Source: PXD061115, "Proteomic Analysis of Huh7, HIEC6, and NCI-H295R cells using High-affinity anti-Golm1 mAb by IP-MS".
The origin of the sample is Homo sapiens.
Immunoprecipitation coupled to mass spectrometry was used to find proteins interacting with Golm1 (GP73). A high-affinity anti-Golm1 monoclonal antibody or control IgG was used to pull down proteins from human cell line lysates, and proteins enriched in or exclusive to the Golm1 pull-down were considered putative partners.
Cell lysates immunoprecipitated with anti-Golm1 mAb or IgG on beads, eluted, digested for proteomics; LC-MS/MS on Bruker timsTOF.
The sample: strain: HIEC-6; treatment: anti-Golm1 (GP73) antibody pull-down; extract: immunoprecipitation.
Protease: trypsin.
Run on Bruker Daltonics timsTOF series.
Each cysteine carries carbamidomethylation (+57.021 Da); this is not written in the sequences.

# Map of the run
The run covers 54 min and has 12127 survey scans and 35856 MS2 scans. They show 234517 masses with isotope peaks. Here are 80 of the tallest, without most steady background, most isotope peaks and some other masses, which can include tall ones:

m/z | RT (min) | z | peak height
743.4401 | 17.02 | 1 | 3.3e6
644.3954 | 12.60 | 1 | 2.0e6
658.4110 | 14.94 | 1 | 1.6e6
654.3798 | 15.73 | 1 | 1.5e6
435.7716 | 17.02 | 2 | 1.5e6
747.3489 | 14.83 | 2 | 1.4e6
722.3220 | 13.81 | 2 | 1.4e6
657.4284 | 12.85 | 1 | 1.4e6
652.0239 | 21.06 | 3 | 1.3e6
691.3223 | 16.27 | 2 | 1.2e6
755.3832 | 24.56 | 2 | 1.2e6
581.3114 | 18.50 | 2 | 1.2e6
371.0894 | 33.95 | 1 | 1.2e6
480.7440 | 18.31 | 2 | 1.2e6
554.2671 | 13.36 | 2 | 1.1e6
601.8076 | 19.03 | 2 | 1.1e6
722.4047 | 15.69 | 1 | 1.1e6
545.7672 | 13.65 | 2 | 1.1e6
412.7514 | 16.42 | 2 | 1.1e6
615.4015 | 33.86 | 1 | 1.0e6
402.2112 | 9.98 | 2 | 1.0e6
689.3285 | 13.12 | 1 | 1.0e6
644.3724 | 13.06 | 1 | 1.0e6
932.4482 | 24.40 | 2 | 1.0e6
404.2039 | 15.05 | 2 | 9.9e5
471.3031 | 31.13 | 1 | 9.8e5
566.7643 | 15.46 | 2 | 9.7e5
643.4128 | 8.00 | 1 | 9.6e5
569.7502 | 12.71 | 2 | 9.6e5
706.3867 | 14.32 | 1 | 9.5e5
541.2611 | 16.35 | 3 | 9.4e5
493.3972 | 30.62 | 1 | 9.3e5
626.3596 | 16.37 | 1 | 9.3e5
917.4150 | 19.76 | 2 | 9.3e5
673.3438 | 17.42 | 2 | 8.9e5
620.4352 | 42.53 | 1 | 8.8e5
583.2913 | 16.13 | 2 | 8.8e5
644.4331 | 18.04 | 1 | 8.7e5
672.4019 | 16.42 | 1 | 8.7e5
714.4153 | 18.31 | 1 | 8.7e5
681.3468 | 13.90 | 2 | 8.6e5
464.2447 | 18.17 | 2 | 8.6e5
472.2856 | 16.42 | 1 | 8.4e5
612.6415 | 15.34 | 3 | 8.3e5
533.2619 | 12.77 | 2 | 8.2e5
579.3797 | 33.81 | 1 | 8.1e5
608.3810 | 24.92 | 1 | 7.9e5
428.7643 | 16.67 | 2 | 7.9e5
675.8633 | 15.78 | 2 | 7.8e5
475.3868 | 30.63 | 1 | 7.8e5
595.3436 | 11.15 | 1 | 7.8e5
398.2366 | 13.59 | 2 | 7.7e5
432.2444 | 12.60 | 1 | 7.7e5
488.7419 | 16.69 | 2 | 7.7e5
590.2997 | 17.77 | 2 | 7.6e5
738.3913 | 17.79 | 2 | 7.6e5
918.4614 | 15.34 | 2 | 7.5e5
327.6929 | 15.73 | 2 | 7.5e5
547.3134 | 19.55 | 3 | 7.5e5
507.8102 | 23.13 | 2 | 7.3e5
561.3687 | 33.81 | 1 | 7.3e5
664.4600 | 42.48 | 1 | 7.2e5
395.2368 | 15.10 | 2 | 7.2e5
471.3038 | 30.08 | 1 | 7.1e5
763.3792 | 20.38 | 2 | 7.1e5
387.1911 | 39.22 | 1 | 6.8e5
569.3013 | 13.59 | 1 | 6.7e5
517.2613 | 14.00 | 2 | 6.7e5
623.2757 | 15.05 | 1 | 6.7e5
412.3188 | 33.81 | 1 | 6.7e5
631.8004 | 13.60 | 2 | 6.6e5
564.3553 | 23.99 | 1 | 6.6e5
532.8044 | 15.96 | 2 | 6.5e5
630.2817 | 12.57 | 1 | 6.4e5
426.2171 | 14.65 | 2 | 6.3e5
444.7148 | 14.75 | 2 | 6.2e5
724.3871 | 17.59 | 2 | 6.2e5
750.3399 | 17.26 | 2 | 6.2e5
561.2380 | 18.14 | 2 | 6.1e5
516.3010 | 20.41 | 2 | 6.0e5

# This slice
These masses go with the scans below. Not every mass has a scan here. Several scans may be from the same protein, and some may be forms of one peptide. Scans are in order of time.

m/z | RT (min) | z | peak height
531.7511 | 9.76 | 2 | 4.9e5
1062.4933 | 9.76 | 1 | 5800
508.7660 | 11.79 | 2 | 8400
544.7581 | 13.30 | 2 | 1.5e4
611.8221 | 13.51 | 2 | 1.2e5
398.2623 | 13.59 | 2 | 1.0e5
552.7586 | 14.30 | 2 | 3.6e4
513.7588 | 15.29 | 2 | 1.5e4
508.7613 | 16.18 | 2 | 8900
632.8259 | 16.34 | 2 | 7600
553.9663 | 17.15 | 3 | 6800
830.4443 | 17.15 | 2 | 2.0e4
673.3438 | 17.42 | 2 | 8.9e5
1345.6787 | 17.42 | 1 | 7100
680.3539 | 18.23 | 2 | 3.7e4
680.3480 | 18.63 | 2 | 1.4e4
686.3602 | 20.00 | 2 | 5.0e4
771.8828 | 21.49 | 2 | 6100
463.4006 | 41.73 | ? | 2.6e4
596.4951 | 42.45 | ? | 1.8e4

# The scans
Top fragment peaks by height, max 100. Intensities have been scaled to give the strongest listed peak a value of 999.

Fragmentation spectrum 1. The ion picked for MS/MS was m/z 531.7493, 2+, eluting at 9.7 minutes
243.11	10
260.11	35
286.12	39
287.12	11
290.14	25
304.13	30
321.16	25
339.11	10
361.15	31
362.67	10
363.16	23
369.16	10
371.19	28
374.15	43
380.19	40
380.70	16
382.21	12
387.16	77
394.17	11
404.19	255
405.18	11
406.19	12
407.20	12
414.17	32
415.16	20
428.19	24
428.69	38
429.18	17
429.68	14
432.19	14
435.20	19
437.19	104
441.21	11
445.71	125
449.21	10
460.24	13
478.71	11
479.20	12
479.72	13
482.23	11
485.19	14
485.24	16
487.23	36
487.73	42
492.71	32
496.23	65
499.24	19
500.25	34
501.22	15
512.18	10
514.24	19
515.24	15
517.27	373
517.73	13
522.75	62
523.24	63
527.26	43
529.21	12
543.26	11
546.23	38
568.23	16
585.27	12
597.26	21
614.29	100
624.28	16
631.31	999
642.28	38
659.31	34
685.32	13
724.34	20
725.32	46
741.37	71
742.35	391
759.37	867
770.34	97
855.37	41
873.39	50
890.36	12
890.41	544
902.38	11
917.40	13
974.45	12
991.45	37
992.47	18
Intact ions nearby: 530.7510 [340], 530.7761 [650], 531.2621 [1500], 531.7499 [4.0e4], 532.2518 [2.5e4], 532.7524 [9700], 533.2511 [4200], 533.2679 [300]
Peak identities: 290.14 is y_2, 404.19 is y_3, 517.27 is y_4, 631.31 is y_5, 759.37 is y_6, 380.19 is y_6++, 890.41 is y_7, 445.71 is y_7++, 991.45 is y_8, 496.23 is y_8++, 304.13 is b_3, 432.19 is b_4, 546.23 is b_5, 659.31 is b_6, 387.16 is y_3-NH3, 500.25 is y_4-NH3, 614.29 is y_5-NH3, 741.37 is y_6-H2O, 742.35 is y_6-NH3, 371.19 is y_6-H2O++, 873.39 is y_7-NH3, 437.19 is y_7-NH3++, 487.23 is y_8-H2O++, 286.12 is b_3-H2O, 414.17 is b_4-H2O, 415.16 is b_4-NH3, 529.21 is b_5-NH3, 642.28 is b_6-NH3, 522.75 is parent-H2O++, 260.11 is internal MQ, 361.15 is internal TMQ, 374.15 is internal MQN, 487.73 is y_8-H2O++ iso1, 523.24 is parent-H2O++ iso1
What it could be:
#1 ATMQNLNDR 99%

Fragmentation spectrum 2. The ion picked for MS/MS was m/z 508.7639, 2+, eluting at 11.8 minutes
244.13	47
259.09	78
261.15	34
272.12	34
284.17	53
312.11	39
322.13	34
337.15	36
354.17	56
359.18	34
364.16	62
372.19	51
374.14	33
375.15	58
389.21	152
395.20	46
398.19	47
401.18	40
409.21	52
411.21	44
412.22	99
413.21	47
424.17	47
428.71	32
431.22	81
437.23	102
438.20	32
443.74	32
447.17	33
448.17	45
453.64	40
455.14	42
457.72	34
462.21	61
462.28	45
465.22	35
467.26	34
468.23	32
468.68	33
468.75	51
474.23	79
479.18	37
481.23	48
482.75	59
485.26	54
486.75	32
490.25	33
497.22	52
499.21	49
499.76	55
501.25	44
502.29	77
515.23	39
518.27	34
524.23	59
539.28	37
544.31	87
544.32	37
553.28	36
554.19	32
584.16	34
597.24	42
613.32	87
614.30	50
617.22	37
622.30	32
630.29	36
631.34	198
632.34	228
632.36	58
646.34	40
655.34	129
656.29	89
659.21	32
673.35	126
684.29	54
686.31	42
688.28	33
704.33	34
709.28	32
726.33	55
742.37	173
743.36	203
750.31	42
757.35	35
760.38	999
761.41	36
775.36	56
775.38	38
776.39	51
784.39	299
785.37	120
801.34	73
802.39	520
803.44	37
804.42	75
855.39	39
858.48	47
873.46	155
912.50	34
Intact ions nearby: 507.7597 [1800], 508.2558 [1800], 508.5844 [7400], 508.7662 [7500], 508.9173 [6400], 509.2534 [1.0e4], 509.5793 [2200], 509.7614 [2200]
Peak identities: 261.15 is y_2, 389.21 is y_3, 502.29 is y_4, 631.34 is y_5, 760.38 is y_6, 873.46 is y_7, 437.23 is y_7++, 515.23 is b_4, 244.13 is y_2-NH3, 372.19 is y_3-NH3, 613.32 is y_5-H2O, 742.37 is y_6-H2O, 743.36 is y_6-NH3, 497.22 is b_4-H2O, 499.76 is parent-H2O++
What it could be:
#1 [Acetyl]-TIEELQNK 85%

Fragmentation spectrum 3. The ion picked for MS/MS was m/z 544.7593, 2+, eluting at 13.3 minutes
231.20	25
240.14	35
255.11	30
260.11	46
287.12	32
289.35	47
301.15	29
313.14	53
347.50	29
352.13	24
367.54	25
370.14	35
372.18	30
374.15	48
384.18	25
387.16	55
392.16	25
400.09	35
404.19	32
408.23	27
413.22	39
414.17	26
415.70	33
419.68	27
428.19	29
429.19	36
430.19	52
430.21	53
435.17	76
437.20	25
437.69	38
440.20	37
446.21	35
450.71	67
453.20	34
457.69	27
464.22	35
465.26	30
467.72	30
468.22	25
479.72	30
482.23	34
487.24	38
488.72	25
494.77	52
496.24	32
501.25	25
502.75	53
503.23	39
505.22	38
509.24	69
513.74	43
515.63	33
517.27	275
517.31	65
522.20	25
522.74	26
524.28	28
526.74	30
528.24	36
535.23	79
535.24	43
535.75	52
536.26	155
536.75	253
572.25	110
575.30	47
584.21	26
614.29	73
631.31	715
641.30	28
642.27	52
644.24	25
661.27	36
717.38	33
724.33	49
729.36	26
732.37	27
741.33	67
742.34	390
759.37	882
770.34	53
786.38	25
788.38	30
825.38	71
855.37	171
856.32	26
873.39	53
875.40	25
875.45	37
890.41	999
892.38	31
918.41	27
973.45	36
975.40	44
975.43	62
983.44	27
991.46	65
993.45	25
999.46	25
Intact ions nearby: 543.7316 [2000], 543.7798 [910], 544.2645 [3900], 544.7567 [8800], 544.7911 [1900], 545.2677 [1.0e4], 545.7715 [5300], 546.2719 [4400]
Relative to scan 1, this peptide measures about 26.02 Da heavier. Recurring here: scan 1's y_3, y_4, y_5, y_6, y_7 and y_8. Moved by the same mass: scan 1's b_5 to 572.25.
Peak identities: 404.19 is y_3, 517.27 is y_4, 631.31 is y_5, 759.37 is y_6, 890.41 is y_7, 991.46 is y_8, 572.25 is b_5, 387.16 is y_3-NH3, 614.29 is y_5-NH3, 742.34 is y_6-NH3, 873.39 is y_7-NH3, 973.45 is y_8-H2O, 440.20 is b_4-H2O, 535.75 is parent-H2O++
What it could be:
#1 [Delta:H(2)C(2)]-ATMQNLNDR 85%

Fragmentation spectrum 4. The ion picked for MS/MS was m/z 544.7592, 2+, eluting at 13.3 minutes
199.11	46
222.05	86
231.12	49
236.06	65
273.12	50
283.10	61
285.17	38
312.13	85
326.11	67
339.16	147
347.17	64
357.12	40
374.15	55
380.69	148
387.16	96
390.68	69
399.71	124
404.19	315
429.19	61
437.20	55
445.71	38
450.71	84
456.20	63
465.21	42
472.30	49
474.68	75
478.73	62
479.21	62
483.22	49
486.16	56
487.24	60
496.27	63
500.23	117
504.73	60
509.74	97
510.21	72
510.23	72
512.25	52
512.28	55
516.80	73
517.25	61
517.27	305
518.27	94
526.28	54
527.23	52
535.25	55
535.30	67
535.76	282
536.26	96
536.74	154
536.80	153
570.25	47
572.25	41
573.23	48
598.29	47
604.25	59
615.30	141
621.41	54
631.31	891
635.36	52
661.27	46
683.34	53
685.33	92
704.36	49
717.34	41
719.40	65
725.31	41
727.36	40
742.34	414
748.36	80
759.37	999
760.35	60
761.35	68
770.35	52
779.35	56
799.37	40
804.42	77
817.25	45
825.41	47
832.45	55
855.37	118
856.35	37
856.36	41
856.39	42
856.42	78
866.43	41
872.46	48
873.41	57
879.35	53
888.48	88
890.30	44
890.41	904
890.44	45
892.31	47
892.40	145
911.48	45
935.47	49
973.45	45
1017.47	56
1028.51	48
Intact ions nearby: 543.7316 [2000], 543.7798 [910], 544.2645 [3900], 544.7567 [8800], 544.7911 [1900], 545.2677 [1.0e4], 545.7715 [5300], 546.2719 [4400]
Same precursor as scan 3 and at about the same time. The peaks in common include that scan's b_5, y_3, y_4, y_5, y_6 and y_7.
Peak identities: 404.19 is y_3, 517.27 is y_4, 631.31 is y_5, 759.37 is y_6, 890.41 is y_7, 445.71 is y_7++, 199.11 is b_2, 572.25 is b_5, 685.33 is b_6, 799.37 is b_7, 273.12 is y_2-NH3, 387.16 is y_3-NH3, 742.34 is y_6-NH3, 437.20 is y_7-NH3++, 973.45 is y_8-H2O, 487.24 is y_8-H2O++, 312.13 is b_3-H2O, 535.76 is parent-H2O++, 536.26 is parent-NH3++, 374.15 is internal MQN
What it could be:
#1 [Delta:H(2)C(2)]-ATMQNLNDR 80%

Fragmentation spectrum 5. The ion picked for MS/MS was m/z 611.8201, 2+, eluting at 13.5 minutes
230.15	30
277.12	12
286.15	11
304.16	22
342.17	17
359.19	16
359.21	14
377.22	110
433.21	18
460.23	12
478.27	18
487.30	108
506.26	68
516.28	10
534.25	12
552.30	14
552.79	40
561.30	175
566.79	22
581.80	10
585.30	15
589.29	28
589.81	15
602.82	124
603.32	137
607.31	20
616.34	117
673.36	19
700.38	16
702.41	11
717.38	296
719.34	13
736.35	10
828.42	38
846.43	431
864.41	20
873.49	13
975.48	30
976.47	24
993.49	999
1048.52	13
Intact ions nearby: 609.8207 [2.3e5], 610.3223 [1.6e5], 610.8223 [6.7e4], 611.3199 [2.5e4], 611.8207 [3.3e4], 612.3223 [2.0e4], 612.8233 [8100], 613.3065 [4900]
Peak identities: 487.30 is y_4, 616.34 is y_5, 717.38 is y_6, 846.43 is y_7, 993.49 is y_8, 561.30 is y_9++, 230.15 is b_2, 377.22 is b_3, 506.26 is b_4, 607.31 is b_5, 736.35 is b_6, 864.41 is b_7, 1048.52 is b_9, 828.42 is y_7-H2O, 975.48 is y_8-H2O, 976.47 is y_8-NH3, 552.30 is y_9-H2O++, 552.79 is y_9-NH3++, 359.21 is b_3-H2O, 589.29 is b_5-H2O, 478.27 is a_4, 602.82 is parent-H2O++, 277.12 is internal FE, 603.32 is parent-H2O++ iso1
What it could be:
#1 TKFETEQALR 99%

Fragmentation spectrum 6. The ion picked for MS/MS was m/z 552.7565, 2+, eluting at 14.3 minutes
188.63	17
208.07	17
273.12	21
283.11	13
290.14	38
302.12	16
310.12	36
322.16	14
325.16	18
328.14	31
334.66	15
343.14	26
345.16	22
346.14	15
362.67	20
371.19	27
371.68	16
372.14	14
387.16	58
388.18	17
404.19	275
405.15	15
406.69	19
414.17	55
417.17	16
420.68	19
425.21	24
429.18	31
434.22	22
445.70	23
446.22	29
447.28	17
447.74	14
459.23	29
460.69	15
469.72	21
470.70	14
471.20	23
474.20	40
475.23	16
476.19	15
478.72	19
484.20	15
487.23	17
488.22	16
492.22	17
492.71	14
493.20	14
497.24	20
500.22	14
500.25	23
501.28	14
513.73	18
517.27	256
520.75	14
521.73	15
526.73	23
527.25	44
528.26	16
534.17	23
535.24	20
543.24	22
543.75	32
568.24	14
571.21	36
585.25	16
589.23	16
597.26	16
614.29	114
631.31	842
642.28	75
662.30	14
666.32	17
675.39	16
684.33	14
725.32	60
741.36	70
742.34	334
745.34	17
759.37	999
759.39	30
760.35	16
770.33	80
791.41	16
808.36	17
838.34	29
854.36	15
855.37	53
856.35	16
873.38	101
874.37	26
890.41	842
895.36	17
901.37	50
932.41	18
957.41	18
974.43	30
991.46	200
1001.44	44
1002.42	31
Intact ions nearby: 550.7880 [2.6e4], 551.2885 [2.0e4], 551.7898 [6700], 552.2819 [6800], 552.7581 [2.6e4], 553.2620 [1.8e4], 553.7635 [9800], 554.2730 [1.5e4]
Against scan 1, the neutral mass is about 42.01 Da heavier. Recurring here: scan 1's y_2, y_3, y_4, y_5, y_6, y_7, y_7++ and y_8. Shifted by that mass: that scan's b_3 to 346.14, b_4 to 474.20.
Peak identities: 290.14 is y_2, 404.19 is y_3, 517.27 is y_4, 631.31 is y_5, 759.37 is y_6, 890.41 is y_7, 445.70 is y_7++, 991.46 is y_8, 346.14 is b_3, 474.20 is b_4, 273.12 is y_2-NH3, 387.16 is y_3-NH3, 614.29 is y_5-NH3, 741.36 is y_6-H2O, 742.34 is y_6-NH3, 873.38 is y_7-NH3, 974.43 is y_8-NH3, 571.21 is b_5-NH3, 543.75 is parent-H2O++, 487.23 is internal MQNL
What it could be:
#1 [Acetyl]-ATMQNLNDR 85%

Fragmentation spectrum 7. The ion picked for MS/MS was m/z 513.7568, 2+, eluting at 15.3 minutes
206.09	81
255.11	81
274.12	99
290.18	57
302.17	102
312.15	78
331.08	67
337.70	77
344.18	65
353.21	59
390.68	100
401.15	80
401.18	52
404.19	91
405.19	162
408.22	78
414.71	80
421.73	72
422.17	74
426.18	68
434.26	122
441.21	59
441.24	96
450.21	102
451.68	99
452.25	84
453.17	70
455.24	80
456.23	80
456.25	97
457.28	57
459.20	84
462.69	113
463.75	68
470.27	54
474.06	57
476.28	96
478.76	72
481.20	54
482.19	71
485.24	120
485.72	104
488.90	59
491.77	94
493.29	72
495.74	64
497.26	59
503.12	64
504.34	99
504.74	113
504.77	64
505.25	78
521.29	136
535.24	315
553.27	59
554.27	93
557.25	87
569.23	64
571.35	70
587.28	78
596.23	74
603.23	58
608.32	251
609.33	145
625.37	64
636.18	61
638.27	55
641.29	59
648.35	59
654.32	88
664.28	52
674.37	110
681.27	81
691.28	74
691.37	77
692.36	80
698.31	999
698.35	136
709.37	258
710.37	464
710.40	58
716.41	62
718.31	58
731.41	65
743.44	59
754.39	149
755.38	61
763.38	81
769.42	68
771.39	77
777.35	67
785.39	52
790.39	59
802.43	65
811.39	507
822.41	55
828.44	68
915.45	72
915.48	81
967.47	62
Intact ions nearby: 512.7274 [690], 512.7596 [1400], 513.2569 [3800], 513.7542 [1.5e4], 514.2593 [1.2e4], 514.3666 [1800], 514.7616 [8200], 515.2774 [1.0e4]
Peak identities: 434.26 is y_4, 521.29 is y_5, 608.32 is y_6, 709.37 is y_7, 691.37 is y_7-H2O, 692.36 is y_7-NH3, 401.18 is b_3-H2O, 505.25 is parent-NH3++
What it could be:
#1 [Acetyl]-QFTSSSSIK 40%

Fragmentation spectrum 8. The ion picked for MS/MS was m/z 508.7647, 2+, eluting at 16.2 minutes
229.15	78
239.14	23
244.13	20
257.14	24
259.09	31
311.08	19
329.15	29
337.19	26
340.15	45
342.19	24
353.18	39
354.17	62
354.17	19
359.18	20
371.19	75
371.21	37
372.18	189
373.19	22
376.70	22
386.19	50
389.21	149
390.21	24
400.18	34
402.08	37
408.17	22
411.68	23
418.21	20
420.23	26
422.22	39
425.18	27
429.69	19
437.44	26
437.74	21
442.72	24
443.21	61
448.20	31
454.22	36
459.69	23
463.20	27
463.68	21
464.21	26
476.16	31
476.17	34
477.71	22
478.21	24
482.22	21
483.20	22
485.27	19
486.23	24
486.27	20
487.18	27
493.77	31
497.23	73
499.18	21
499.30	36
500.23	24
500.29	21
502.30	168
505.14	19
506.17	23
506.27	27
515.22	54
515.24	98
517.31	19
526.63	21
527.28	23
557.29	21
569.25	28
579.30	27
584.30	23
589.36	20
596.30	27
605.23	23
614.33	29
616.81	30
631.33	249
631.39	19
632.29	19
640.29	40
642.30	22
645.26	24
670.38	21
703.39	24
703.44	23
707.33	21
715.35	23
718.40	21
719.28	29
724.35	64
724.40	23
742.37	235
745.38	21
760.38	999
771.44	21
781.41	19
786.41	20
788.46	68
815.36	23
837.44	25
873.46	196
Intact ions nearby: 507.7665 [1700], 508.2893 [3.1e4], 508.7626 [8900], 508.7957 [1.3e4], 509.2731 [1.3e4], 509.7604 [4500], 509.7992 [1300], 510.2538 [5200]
The same precursor as scan 2, but 4 min later. Recurring here: scan 2's y_3, y_4, y_5, y_6 and y_7.
Peak identities: 389.21 is y_3, 502.30 is y_4, 631.33 is y_5, 760.38 is y_6, 873.46 is y_7, 257.14 is b_2, 386.19 is b_3, 515.24 is b_4, 485.27 is y_4-NH3, 742.37 is y_6-H2O, 372.18 is y_6-NH3++, 239.14 is b_2-H2O, 497.23 is b_4-H2O, 229.15 is a_2, 259.09 is internal EE, 353.18 is internal ELQ-H2O, 371.19 is internal ELQ, 500.23 is internal EELQ
What it could be:
#1 [Acetyl]-TIEELQNK 85%

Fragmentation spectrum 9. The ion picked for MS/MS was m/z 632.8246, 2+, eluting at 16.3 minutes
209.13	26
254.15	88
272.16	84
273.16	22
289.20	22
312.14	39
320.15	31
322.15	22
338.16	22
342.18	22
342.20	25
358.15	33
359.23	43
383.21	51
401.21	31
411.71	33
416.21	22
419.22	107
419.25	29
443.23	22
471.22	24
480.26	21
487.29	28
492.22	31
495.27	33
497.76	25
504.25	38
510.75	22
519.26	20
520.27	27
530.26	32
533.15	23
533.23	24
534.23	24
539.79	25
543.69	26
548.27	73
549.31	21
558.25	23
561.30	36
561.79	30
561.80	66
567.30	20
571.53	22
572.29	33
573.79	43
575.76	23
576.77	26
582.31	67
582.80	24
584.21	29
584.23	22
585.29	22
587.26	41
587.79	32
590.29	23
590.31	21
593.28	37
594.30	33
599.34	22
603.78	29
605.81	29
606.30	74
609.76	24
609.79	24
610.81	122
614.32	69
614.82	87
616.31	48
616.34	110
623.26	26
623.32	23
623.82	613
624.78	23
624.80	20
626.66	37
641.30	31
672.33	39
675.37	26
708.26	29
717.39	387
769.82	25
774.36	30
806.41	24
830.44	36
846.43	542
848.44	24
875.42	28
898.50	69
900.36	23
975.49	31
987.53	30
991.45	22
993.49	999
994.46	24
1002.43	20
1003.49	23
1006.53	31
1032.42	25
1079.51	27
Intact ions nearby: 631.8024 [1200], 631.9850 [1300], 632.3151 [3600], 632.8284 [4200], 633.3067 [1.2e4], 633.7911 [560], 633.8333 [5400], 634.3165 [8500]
Compared with scan 5, this peptide measures about 42.01 Da heavier. The peaks in common include that scan's y_4, y_5, y_6, y_7, y_8 and y_9++. Moved by the same mass: that scan's b_2 to 272.16, b_3 to 419.22, b_4 to 548.27.
Peak identities: 359.23 is y_3, 487.29 is y_4, 616.34 is y_5, 717.39 is y_6, 846.43 is y_7, 993.49 is y_8, 561.30 is y_9++, 272.16 is b_2, 419.22 is b_3, 548.27 is b_4, 975.49 is y_8-H2O, 254.15 is b_2-H2O, 401.21 is b_3-H2O, 530.26 is b_4-H2O, 520.27 is a_4, 623.82 is parent-H2O++
What it could be:
#1 [Acetyl]-TKFETEQALR 65%
#2 TK[Acetyl]FETEQALR 15%

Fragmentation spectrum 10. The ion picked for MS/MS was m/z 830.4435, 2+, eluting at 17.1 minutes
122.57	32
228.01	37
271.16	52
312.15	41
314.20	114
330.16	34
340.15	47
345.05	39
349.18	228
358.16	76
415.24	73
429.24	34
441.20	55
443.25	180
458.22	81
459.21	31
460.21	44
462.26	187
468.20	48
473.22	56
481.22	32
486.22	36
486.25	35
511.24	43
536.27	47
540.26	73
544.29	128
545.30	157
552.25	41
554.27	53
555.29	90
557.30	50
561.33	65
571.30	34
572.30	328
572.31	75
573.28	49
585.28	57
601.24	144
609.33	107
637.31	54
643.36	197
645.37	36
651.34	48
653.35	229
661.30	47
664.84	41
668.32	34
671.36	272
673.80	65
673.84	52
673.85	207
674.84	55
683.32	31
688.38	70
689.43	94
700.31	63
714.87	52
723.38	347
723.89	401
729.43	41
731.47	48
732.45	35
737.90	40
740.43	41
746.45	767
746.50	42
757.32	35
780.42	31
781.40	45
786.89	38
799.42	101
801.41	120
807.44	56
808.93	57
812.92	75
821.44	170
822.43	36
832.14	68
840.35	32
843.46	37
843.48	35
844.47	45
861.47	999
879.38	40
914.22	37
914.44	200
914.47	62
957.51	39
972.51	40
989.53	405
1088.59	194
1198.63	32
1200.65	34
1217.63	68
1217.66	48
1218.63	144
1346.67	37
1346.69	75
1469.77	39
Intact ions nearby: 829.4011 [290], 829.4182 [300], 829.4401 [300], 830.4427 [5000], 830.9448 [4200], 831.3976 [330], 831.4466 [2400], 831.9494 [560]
Peak identities: 349.18 is y_3, 462.26 is y_4, 561.33 is y_5, 689.43 is y_6, 746.45 is y_7, 861.47 is y_8, 989.53 is y_9, 1088.59 is y_10, 1217.66 is y_11, 609.33 is y_11++, 1346.69 is y_12, 673.85 is y_12++, 723.38 is y_13++, 314.20 is b_3, 443.25 is b_4, 572.30 is b_5, 671.36 is b_6, 799.42 is b_7, 914.44 is b_8, 1198.63 is b_11, 729.43 is y_7-NH3, 843.46 is y_8-H2O, 972.51 is y_9-NH3, 664.84 is y_12-H2O++, 714.87 is y_13-NH3++, 554.27 is b_5-H2O, 653.35 is b_6-H2O, 781.40 is b_7-H2O, 544.29 is a_5, 643.36 is a_6, 821.44 is parent-H2O++, 358.16 is internal VEE, 723.89 is y_13++ iso1
What it could be:
#1 TIVEEVQDGKVISSR 99%

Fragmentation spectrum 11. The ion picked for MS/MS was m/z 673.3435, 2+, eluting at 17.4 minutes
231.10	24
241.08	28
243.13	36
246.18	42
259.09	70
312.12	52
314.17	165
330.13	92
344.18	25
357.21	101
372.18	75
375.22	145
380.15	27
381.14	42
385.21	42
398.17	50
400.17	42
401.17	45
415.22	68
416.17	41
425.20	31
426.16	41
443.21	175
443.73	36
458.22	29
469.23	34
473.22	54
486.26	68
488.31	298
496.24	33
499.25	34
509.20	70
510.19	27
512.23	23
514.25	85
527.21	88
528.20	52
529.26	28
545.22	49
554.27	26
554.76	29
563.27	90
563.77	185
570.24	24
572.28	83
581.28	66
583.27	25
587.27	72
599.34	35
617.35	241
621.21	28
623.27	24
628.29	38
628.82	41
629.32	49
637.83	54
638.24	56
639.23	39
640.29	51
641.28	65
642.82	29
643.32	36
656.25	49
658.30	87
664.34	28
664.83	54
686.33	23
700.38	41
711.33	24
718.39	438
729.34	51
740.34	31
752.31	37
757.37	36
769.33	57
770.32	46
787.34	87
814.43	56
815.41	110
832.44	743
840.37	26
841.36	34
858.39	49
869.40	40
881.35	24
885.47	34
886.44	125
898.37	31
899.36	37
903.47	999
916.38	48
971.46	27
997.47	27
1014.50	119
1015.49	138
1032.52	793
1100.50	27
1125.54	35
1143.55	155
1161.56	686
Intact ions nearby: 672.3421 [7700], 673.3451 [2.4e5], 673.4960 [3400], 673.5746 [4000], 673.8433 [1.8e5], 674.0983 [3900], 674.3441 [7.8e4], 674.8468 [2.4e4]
Peak identities: 246.18 is y_2, 375.22 is y_3, 488.31 is y_4, 617.35 is y_5, 718.39 is y_6, 832.44 is y_7, 903.47 is y_8, 1032.52 is y_9, 1161.56 is y_10, 581.28 is y_10++, 637.83 is y_11++, 314.17 is b_3, 443.21 is b_4, 514.25 is b_5, 628.29 is b_6, 729.34 is b_7, 971.46 is b_9, 1100.50 is b_10, 357.21 is y_3-H2O, 599.34 is y_5-H2O, 700.38 is y_6-H2O, 814.43 is y_7-H2O, 815.41 is y_7-NH3, 885.47 is y_8-H2O, 886.44 is y_8-NH3, 443.73 is y_8-NH3++, 1014.50 is y_9-H2O, 1015.49 is y_9-NH3, 1143.55 is y_10-H2O, 572.28 is y_10-H2O++, 628.82 is y_11-H2O++, 629.32 is y_11-NH3++, 425.20 is b_4-H2O, 496.24 is b_5-H2O, 711.33 is b_7-H2O, 840.37 is b_8-H2O, 841.36 is b_8-NH3, 415.22 is a_4, 486.26 is a_5, 664.34 is parent-H2O++, 664.83 is parent-NH3++, 231.10 is internal TE, 241.08 is internal EE-H2O, 243.13 is internal LE, 259.09 is internal EE, 312.12 is internal EEA-H2O, 330.13 is internal EEA, 344.18 is internal TEL, 372.18 is internal LEE, 416.17 is internal EANT, 458.22 is internal NTEL, 473.22 is internal TELE
What it could be:
#1 ALEEANTELEVK 99%

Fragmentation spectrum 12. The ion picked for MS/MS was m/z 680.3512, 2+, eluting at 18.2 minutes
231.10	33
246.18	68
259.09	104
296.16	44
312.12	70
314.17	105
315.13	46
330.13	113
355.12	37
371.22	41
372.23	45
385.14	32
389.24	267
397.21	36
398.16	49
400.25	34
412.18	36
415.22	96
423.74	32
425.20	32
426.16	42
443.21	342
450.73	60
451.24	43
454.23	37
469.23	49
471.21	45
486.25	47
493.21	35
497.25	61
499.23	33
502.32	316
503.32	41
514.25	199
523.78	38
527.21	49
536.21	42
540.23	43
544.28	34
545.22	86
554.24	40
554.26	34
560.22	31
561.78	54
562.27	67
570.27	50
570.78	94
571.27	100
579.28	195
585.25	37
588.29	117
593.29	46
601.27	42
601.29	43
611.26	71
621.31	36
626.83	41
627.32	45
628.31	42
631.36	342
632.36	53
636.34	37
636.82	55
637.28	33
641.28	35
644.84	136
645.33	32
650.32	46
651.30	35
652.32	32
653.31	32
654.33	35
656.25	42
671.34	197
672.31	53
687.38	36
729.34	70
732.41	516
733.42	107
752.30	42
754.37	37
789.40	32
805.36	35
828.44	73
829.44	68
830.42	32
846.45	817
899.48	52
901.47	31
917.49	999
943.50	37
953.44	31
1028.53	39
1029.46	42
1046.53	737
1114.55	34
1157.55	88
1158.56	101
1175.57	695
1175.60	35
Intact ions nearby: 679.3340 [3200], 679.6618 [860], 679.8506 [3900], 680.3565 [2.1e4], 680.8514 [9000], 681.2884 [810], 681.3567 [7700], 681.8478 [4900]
Relative to scan 11, the neutral mass is about 14.02 Da heavier. Recurring here: that scan's b_3, b_4, b_5, b_7 and y_2. Shifted by that mass: that scan's y_3 to 389.24, y_4 to 502.32, y_5 to 631.36, y_6 to 732.41, y_7 to 846.45.
Peak identities: 246.18 is y_2, 389.24 is y_3, 502.32 is y_4, 631.36 is y_5, 732.41 is y_6, 846.45 is y_7, 423.74 is y_7++, 917.49 is y_8, 1046.53 is y_9, 1175.57 is y_10, 588.29 is y_10++, 314.17 is b_3, 443.21 is b_4, 514.25 is b_5, 729.34 is b_7, 371.22 is y_3-H2O, 828.44 is y_7-H2O, 829.44 is y_7-NH3, 415.22 is y_7-NH3++, 899.48 is y_8-H2O, 450.73 is y_8-NH3++, 1028.53 is y_9-H2O, 1157.55 is y_10-H2O, 579.28 is y_10-H2O++, 296.16 is b_3-H2O, 425.20 is b_4-H2O, 611.26 is b_6-NH3, 486.25 is a_5, 671.34 is parent-H2O++, 231.10 is internal TE, 259.09 is internal EE, 312.12 is internal EEA-H2O, 330.13 is internal EEA, 1158.56 is y_10-H2O iso1
What it could be:
#1 ALEEANTELE[Methyl]VK 90%

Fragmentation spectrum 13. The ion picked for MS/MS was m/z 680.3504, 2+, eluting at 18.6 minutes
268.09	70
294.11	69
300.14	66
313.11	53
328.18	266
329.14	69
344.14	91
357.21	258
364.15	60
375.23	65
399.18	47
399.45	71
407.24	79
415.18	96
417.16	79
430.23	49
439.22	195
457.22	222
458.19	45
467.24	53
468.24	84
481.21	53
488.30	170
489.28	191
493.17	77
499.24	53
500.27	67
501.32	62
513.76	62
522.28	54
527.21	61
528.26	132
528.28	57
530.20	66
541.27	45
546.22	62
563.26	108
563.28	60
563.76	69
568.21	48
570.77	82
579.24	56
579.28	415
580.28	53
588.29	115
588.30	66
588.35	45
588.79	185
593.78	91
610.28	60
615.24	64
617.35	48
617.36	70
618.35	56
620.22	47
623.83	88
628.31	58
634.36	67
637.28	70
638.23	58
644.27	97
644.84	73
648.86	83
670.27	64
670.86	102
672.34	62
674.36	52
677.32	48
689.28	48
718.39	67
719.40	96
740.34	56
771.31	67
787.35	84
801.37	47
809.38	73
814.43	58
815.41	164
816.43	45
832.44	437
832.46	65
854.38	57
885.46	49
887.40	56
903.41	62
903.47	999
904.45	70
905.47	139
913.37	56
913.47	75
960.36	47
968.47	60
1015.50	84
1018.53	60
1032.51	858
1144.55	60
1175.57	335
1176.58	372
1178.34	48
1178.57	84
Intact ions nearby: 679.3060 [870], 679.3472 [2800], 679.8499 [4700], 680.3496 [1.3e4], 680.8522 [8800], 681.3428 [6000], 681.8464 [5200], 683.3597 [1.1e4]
Against scan 11, this peptide measures about 14.01 Da heavier. Shared peaks include that scan's y_3, y_4, y_5, y_6, y_7, y_8 and y_9. Shifted by that mass, divided by the ion's charge: scan 11's b_3 to 328.18, b_4 to 457.22, b_5 to 528.26, y_10 to 1175.57, y_10++ to 588.30.
Peak identities: 375.23 is y_3, 488.30 is y_4, 617.35 is y_5, 718.39 is y_6, 832.44 is y_7, 903.47 is y_8, 1032.51 is y_9, 1175.57 is y_10, 588.30 is y_10++, 644.84 is y_11++, 328.18 is b_3, 457.22 is b_4, 528.26 is b_5, 357.21 is y_3-H2O, 814.43 is y_7-H2O, 815.41 is y_7-NH3, 885.46 is y_8-H2O, 579.28 is y_10-H2O++, 439.22 is b_4-H2O, 854.38 is b_8-H2O, 500.27 is a_5, 344.14 is internal E[Methyl]EA, 1176.58 is y_10 iso1
What it could be:
#1 ALE[Methyl]EANTELEVK 90%

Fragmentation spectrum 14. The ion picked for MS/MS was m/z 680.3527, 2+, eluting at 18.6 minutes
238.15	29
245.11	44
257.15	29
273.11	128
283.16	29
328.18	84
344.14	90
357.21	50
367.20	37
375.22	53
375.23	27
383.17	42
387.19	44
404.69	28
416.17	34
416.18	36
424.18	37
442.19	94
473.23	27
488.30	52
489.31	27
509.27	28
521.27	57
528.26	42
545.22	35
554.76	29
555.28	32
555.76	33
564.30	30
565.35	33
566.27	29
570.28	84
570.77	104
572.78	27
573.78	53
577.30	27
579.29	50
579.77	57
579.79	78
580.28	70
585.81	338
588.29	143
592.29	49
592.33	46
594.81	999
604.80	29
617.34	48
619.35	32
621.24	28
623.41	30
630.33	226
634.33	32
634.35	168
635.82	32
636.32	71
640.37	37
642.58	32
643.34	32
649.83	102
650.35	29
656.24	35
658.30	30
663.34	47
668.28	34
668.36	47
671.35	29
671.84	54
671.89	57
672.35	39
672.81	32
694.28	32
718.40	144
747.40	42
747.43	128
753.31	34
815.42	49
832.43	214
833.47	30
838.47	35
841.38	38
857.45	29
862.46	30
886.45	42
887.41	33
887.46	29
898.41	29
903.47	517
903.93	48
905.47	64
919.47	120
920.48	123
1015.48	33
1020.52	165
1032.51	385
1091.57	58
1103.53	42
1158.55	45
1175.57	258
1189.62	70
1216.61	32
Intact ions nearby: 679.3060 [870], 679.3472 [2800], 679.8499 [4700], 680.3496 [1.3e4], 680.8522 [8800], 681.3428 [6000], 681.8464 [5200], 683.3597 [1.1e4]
The same precursor as scan 13 and at about the same time. Recurring here: scan 13's y_4, y_5, y_6, y_7, y_8, y_9, y_10 and y_10++.
Peak identities: 375.22 is y_3, 488.30 is y_4, 617.34 is y_5, 718.40 is y_6, 832.43 is y_7, 903.47 is y_8, 1032.51 is y_9, 1175.57 is y_10, 588.29 is y_10++, 328.18 is b_3, 528.26 is b_5, 357.21 is y_3-H2O, 815.42 is y_7-NH3, 886.45 is y_8-NH3, 1015.48 is y_9-NH3, 1158.55 is y_10-NH3, 579.29 is y_10-H2O++, 579.77 is y_10-NH3++, 635.82 is y_11-H2O++, 636.32 is y_11-NH3++, 671.35 is parent-H2O++, 671.84 is parent-NH3++, 344.14 is internal E[Methyl]EA, 416.17 is internal EANT
What it could be:
#1 ALE[Methyl]EANTELEVK 90%

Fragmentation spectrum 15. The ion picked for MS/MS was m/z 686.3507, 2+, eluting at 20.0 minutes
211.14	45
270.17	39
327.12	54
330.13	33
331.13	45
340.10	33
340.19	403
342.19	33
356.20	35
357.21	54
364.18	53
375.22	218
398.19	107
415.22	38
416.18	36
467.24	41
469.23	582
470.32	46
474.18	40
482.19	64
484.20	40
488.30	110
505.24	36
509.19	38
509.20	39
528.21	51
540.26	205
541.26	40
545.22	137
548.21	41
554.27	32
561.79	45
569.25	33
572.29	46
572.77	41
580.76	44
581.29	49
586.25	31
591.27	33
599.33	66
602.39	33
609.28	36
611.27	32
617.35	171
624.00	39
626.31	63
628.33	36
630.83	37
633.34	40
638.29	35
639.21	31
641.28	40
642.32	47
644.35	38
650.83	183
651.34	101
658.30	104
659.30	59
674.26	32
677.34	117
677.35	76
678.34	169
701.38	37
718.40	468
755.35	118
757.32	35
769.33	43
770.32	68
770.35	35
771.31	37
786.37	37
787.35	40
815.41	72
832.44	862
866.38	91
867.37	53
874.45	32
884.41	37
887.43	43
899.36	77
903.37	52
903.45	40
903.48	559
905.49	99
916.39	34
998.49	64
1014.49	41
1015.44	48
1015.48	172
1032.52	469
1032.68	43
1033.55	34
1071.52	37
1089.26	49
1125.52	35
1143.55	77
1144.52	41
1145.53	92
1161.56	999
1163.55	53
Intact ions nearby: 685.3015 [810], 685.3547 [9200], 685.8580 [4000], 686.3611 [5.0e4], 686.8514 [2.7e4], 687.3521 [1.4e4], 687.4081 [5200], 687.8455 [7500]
Relative to scan 11, the neutral mass is about 26.01 Da heavier. The peaks in common include scan 11's y_4, y_5, y_6, y_7, y_8, y_9, y_10 and y_10++. Moved by the same mass: that scan's b_3 to 340.19, b_4 to 469.23, b_5 to 540.26, b_7 to 755.35.
Peak identities: 375.22 is y_3, 488.30 is y_4, 617.35 is y_5, 718.40 is y_6, 832.44 is y_7, 903.48 is y_8, 1032.52 is y_9, 1161.56 is y_10, 581.29 is y_10++, 340.19 is b_3, 469.23 is b_4, 540.26 is b_5, 755.35 is b_7, 357.21 is y_3-H2O, 599.33 is y_5-H2O, 815.41 is y_7-NH3, 1014.49 is y_9-H2O, 1015.48 is y_9-NH3, 1143.55 is y_10-H2O, 1144.52 is y_10-NH3, 572.77 is y_10-NH3++, 866.38 is b_8-H2O, 867.37 is b_8-NH3, 677.35 is parent-H2O++, 330.13 is internal EEA, 416.18 is internal EANT
What it could be:
#1 [Delta:H(2)C(2)]-ALEEANTELEVK 85%

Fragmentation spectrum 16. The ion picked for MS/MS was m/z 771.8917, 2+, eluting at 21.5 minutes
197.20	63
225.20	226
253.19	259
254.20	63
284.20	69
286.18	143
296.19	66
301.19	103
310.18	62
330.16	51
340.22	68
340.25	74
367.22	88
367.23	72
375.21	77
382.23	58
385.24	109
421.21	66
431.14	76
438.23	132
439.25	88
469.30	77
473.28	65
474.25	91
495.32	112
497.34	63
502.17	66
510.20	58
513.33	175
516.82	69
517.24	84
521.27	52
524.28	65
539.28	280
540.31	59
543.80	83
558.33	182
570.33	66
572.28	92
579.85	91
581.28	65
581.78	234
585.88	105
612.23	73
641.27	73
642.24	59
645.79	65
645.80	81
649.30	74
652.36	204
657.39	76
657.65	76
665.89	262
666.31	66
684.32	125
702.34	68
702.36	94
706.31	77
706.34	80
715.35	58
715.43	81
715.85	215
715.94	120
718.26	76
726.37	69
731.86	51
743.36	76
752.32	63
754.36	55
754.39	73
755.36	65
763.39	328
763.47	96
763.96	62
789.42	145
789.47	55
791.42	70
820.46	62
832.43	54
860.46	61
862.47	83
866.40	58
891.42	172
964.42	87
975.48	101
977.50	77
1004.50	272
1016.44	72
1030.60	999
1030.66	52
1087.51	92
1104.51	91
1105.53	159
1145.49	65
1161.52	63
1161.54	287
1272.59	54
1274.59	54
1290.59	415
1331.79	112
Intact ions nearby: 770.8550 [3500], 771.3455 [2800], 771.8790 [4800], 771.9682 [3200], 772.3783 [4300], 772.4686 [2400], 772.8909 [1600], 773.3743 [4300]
Peak identities: 310.18 is y_2, 438.23 is y_3, 539.28 is y_4, 652.36 is y_5, 789.42 is y_6, 860.46 is y_7, 975.48 is y_8, 1104.51 is y_9, 1161.54 is y_10, 581.28 is y_10++, 1290.59 is y_11, 645.80 is y_11++, 702.34 is y_12++, 253.19 is b_2, 382.23 is b_3, 439.25 is b_4, 754.36 is b_7, 891.42 is b_8, 1004.50 is b_9, 1105.53 is b_10, 421.21 is y_3-NH3, 521.27 is y_4-H2O, 1087.51 is y_9-NH3, 572.28 is y_10-H2O++, 1272.59 is y_11-H2O, 225.20 is a_2, 763.39 is parent-NH3++, 431.14 is internal EGED
What it could be:
#1 [Delta:H(2)C(2)]-LLEGEDAHLTQYK 75%

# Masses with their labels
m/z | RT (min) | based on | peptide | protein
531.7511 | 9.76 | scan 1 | ATMQNLNDR | KRT17 (or a close relative), a contaminant
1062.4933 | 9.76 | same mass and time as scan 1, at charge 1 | ATMQNLNDR | KRT17 (or a close relative), a contaminant
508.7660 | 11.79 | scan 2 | [Acetyl]-TIEELQNK | KRT17 (or a close relative), a contaminant
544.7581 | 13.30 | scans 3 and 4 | [Delta:H(2)C(2)]-ATMQNLNDR | KRT17 (or a close relative), a contaminant
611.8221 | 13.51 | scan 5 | TKFETEQALR | KRT17 (or a close relative), a contaminant
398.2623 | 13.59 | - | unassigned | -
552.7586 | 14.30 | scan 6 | [Acetyl]-ATMQNLNDR | KRT17 (or a close relative), a contaminant
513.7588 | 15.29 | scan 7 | [Acetyl]-QFTSSSSIK (only a guess) | KRT17 (or a close relative), a contaminant, if the peptide is right
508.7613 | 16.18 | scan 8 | [Acetyl]-TIEELQNK | KRT17 (or a close relative), a contaminant
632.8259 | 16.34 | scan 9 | [Acetyl]-TKFETEQALR (uncertain) | KRT17 (or a close relative), a contaminant, if the peptide is right
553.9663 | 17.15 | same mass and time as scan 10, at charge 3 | TIVEEVQDGKVISSR | KRT17 (or a close relative), a contaminant
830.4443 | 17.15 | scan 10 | TIVEEVQDGKVISSR | KRT17 (or a close relative), a contaminant
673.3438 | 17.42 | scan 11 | ALEEANTELEVK | KRT17 (or a close relative), a contaminant
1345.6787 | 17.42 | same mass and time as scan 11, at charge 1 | ALEEANTELEVK | KRT17 (or a close relative), a contaminant
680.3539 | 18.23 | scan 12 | ALEEANTELE[Methyl]VK | KRT17 (or a close relative), a contaminant
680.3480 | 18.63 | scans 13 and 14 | ALE[Methyl]EANTELEVK | KRT17 (or a close relative), a contaminant
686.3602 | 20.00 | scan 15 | [Delta:H(2)C(2)]-ALEEANTELEVK | KRT17 (or a close relative), a contaminant
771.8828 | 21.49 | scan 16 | [Delta:H(2)C(2)]-LLEGEDAHLTQYK (uncertain) | KRT17 (or a close relative), a contaminant, if the peptide is right
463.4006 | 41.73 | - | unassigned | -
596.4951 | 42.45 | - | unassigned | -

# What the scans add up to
- Scans 1, 2, 3, 5, 6, 8, 10, 11, 12, 13, 14 and 15: 5 peptides of Keratin, type I cytoskeletal 17 (KRT17, Q04695), a common contaminant. These scans cover residues 86-94, 104-115, 137-144, 171-180 and 410-424 of its 432 residues. 2 of the peptides could also come from a close relative. Scans 4, 7, 9 and 16 may belong here too.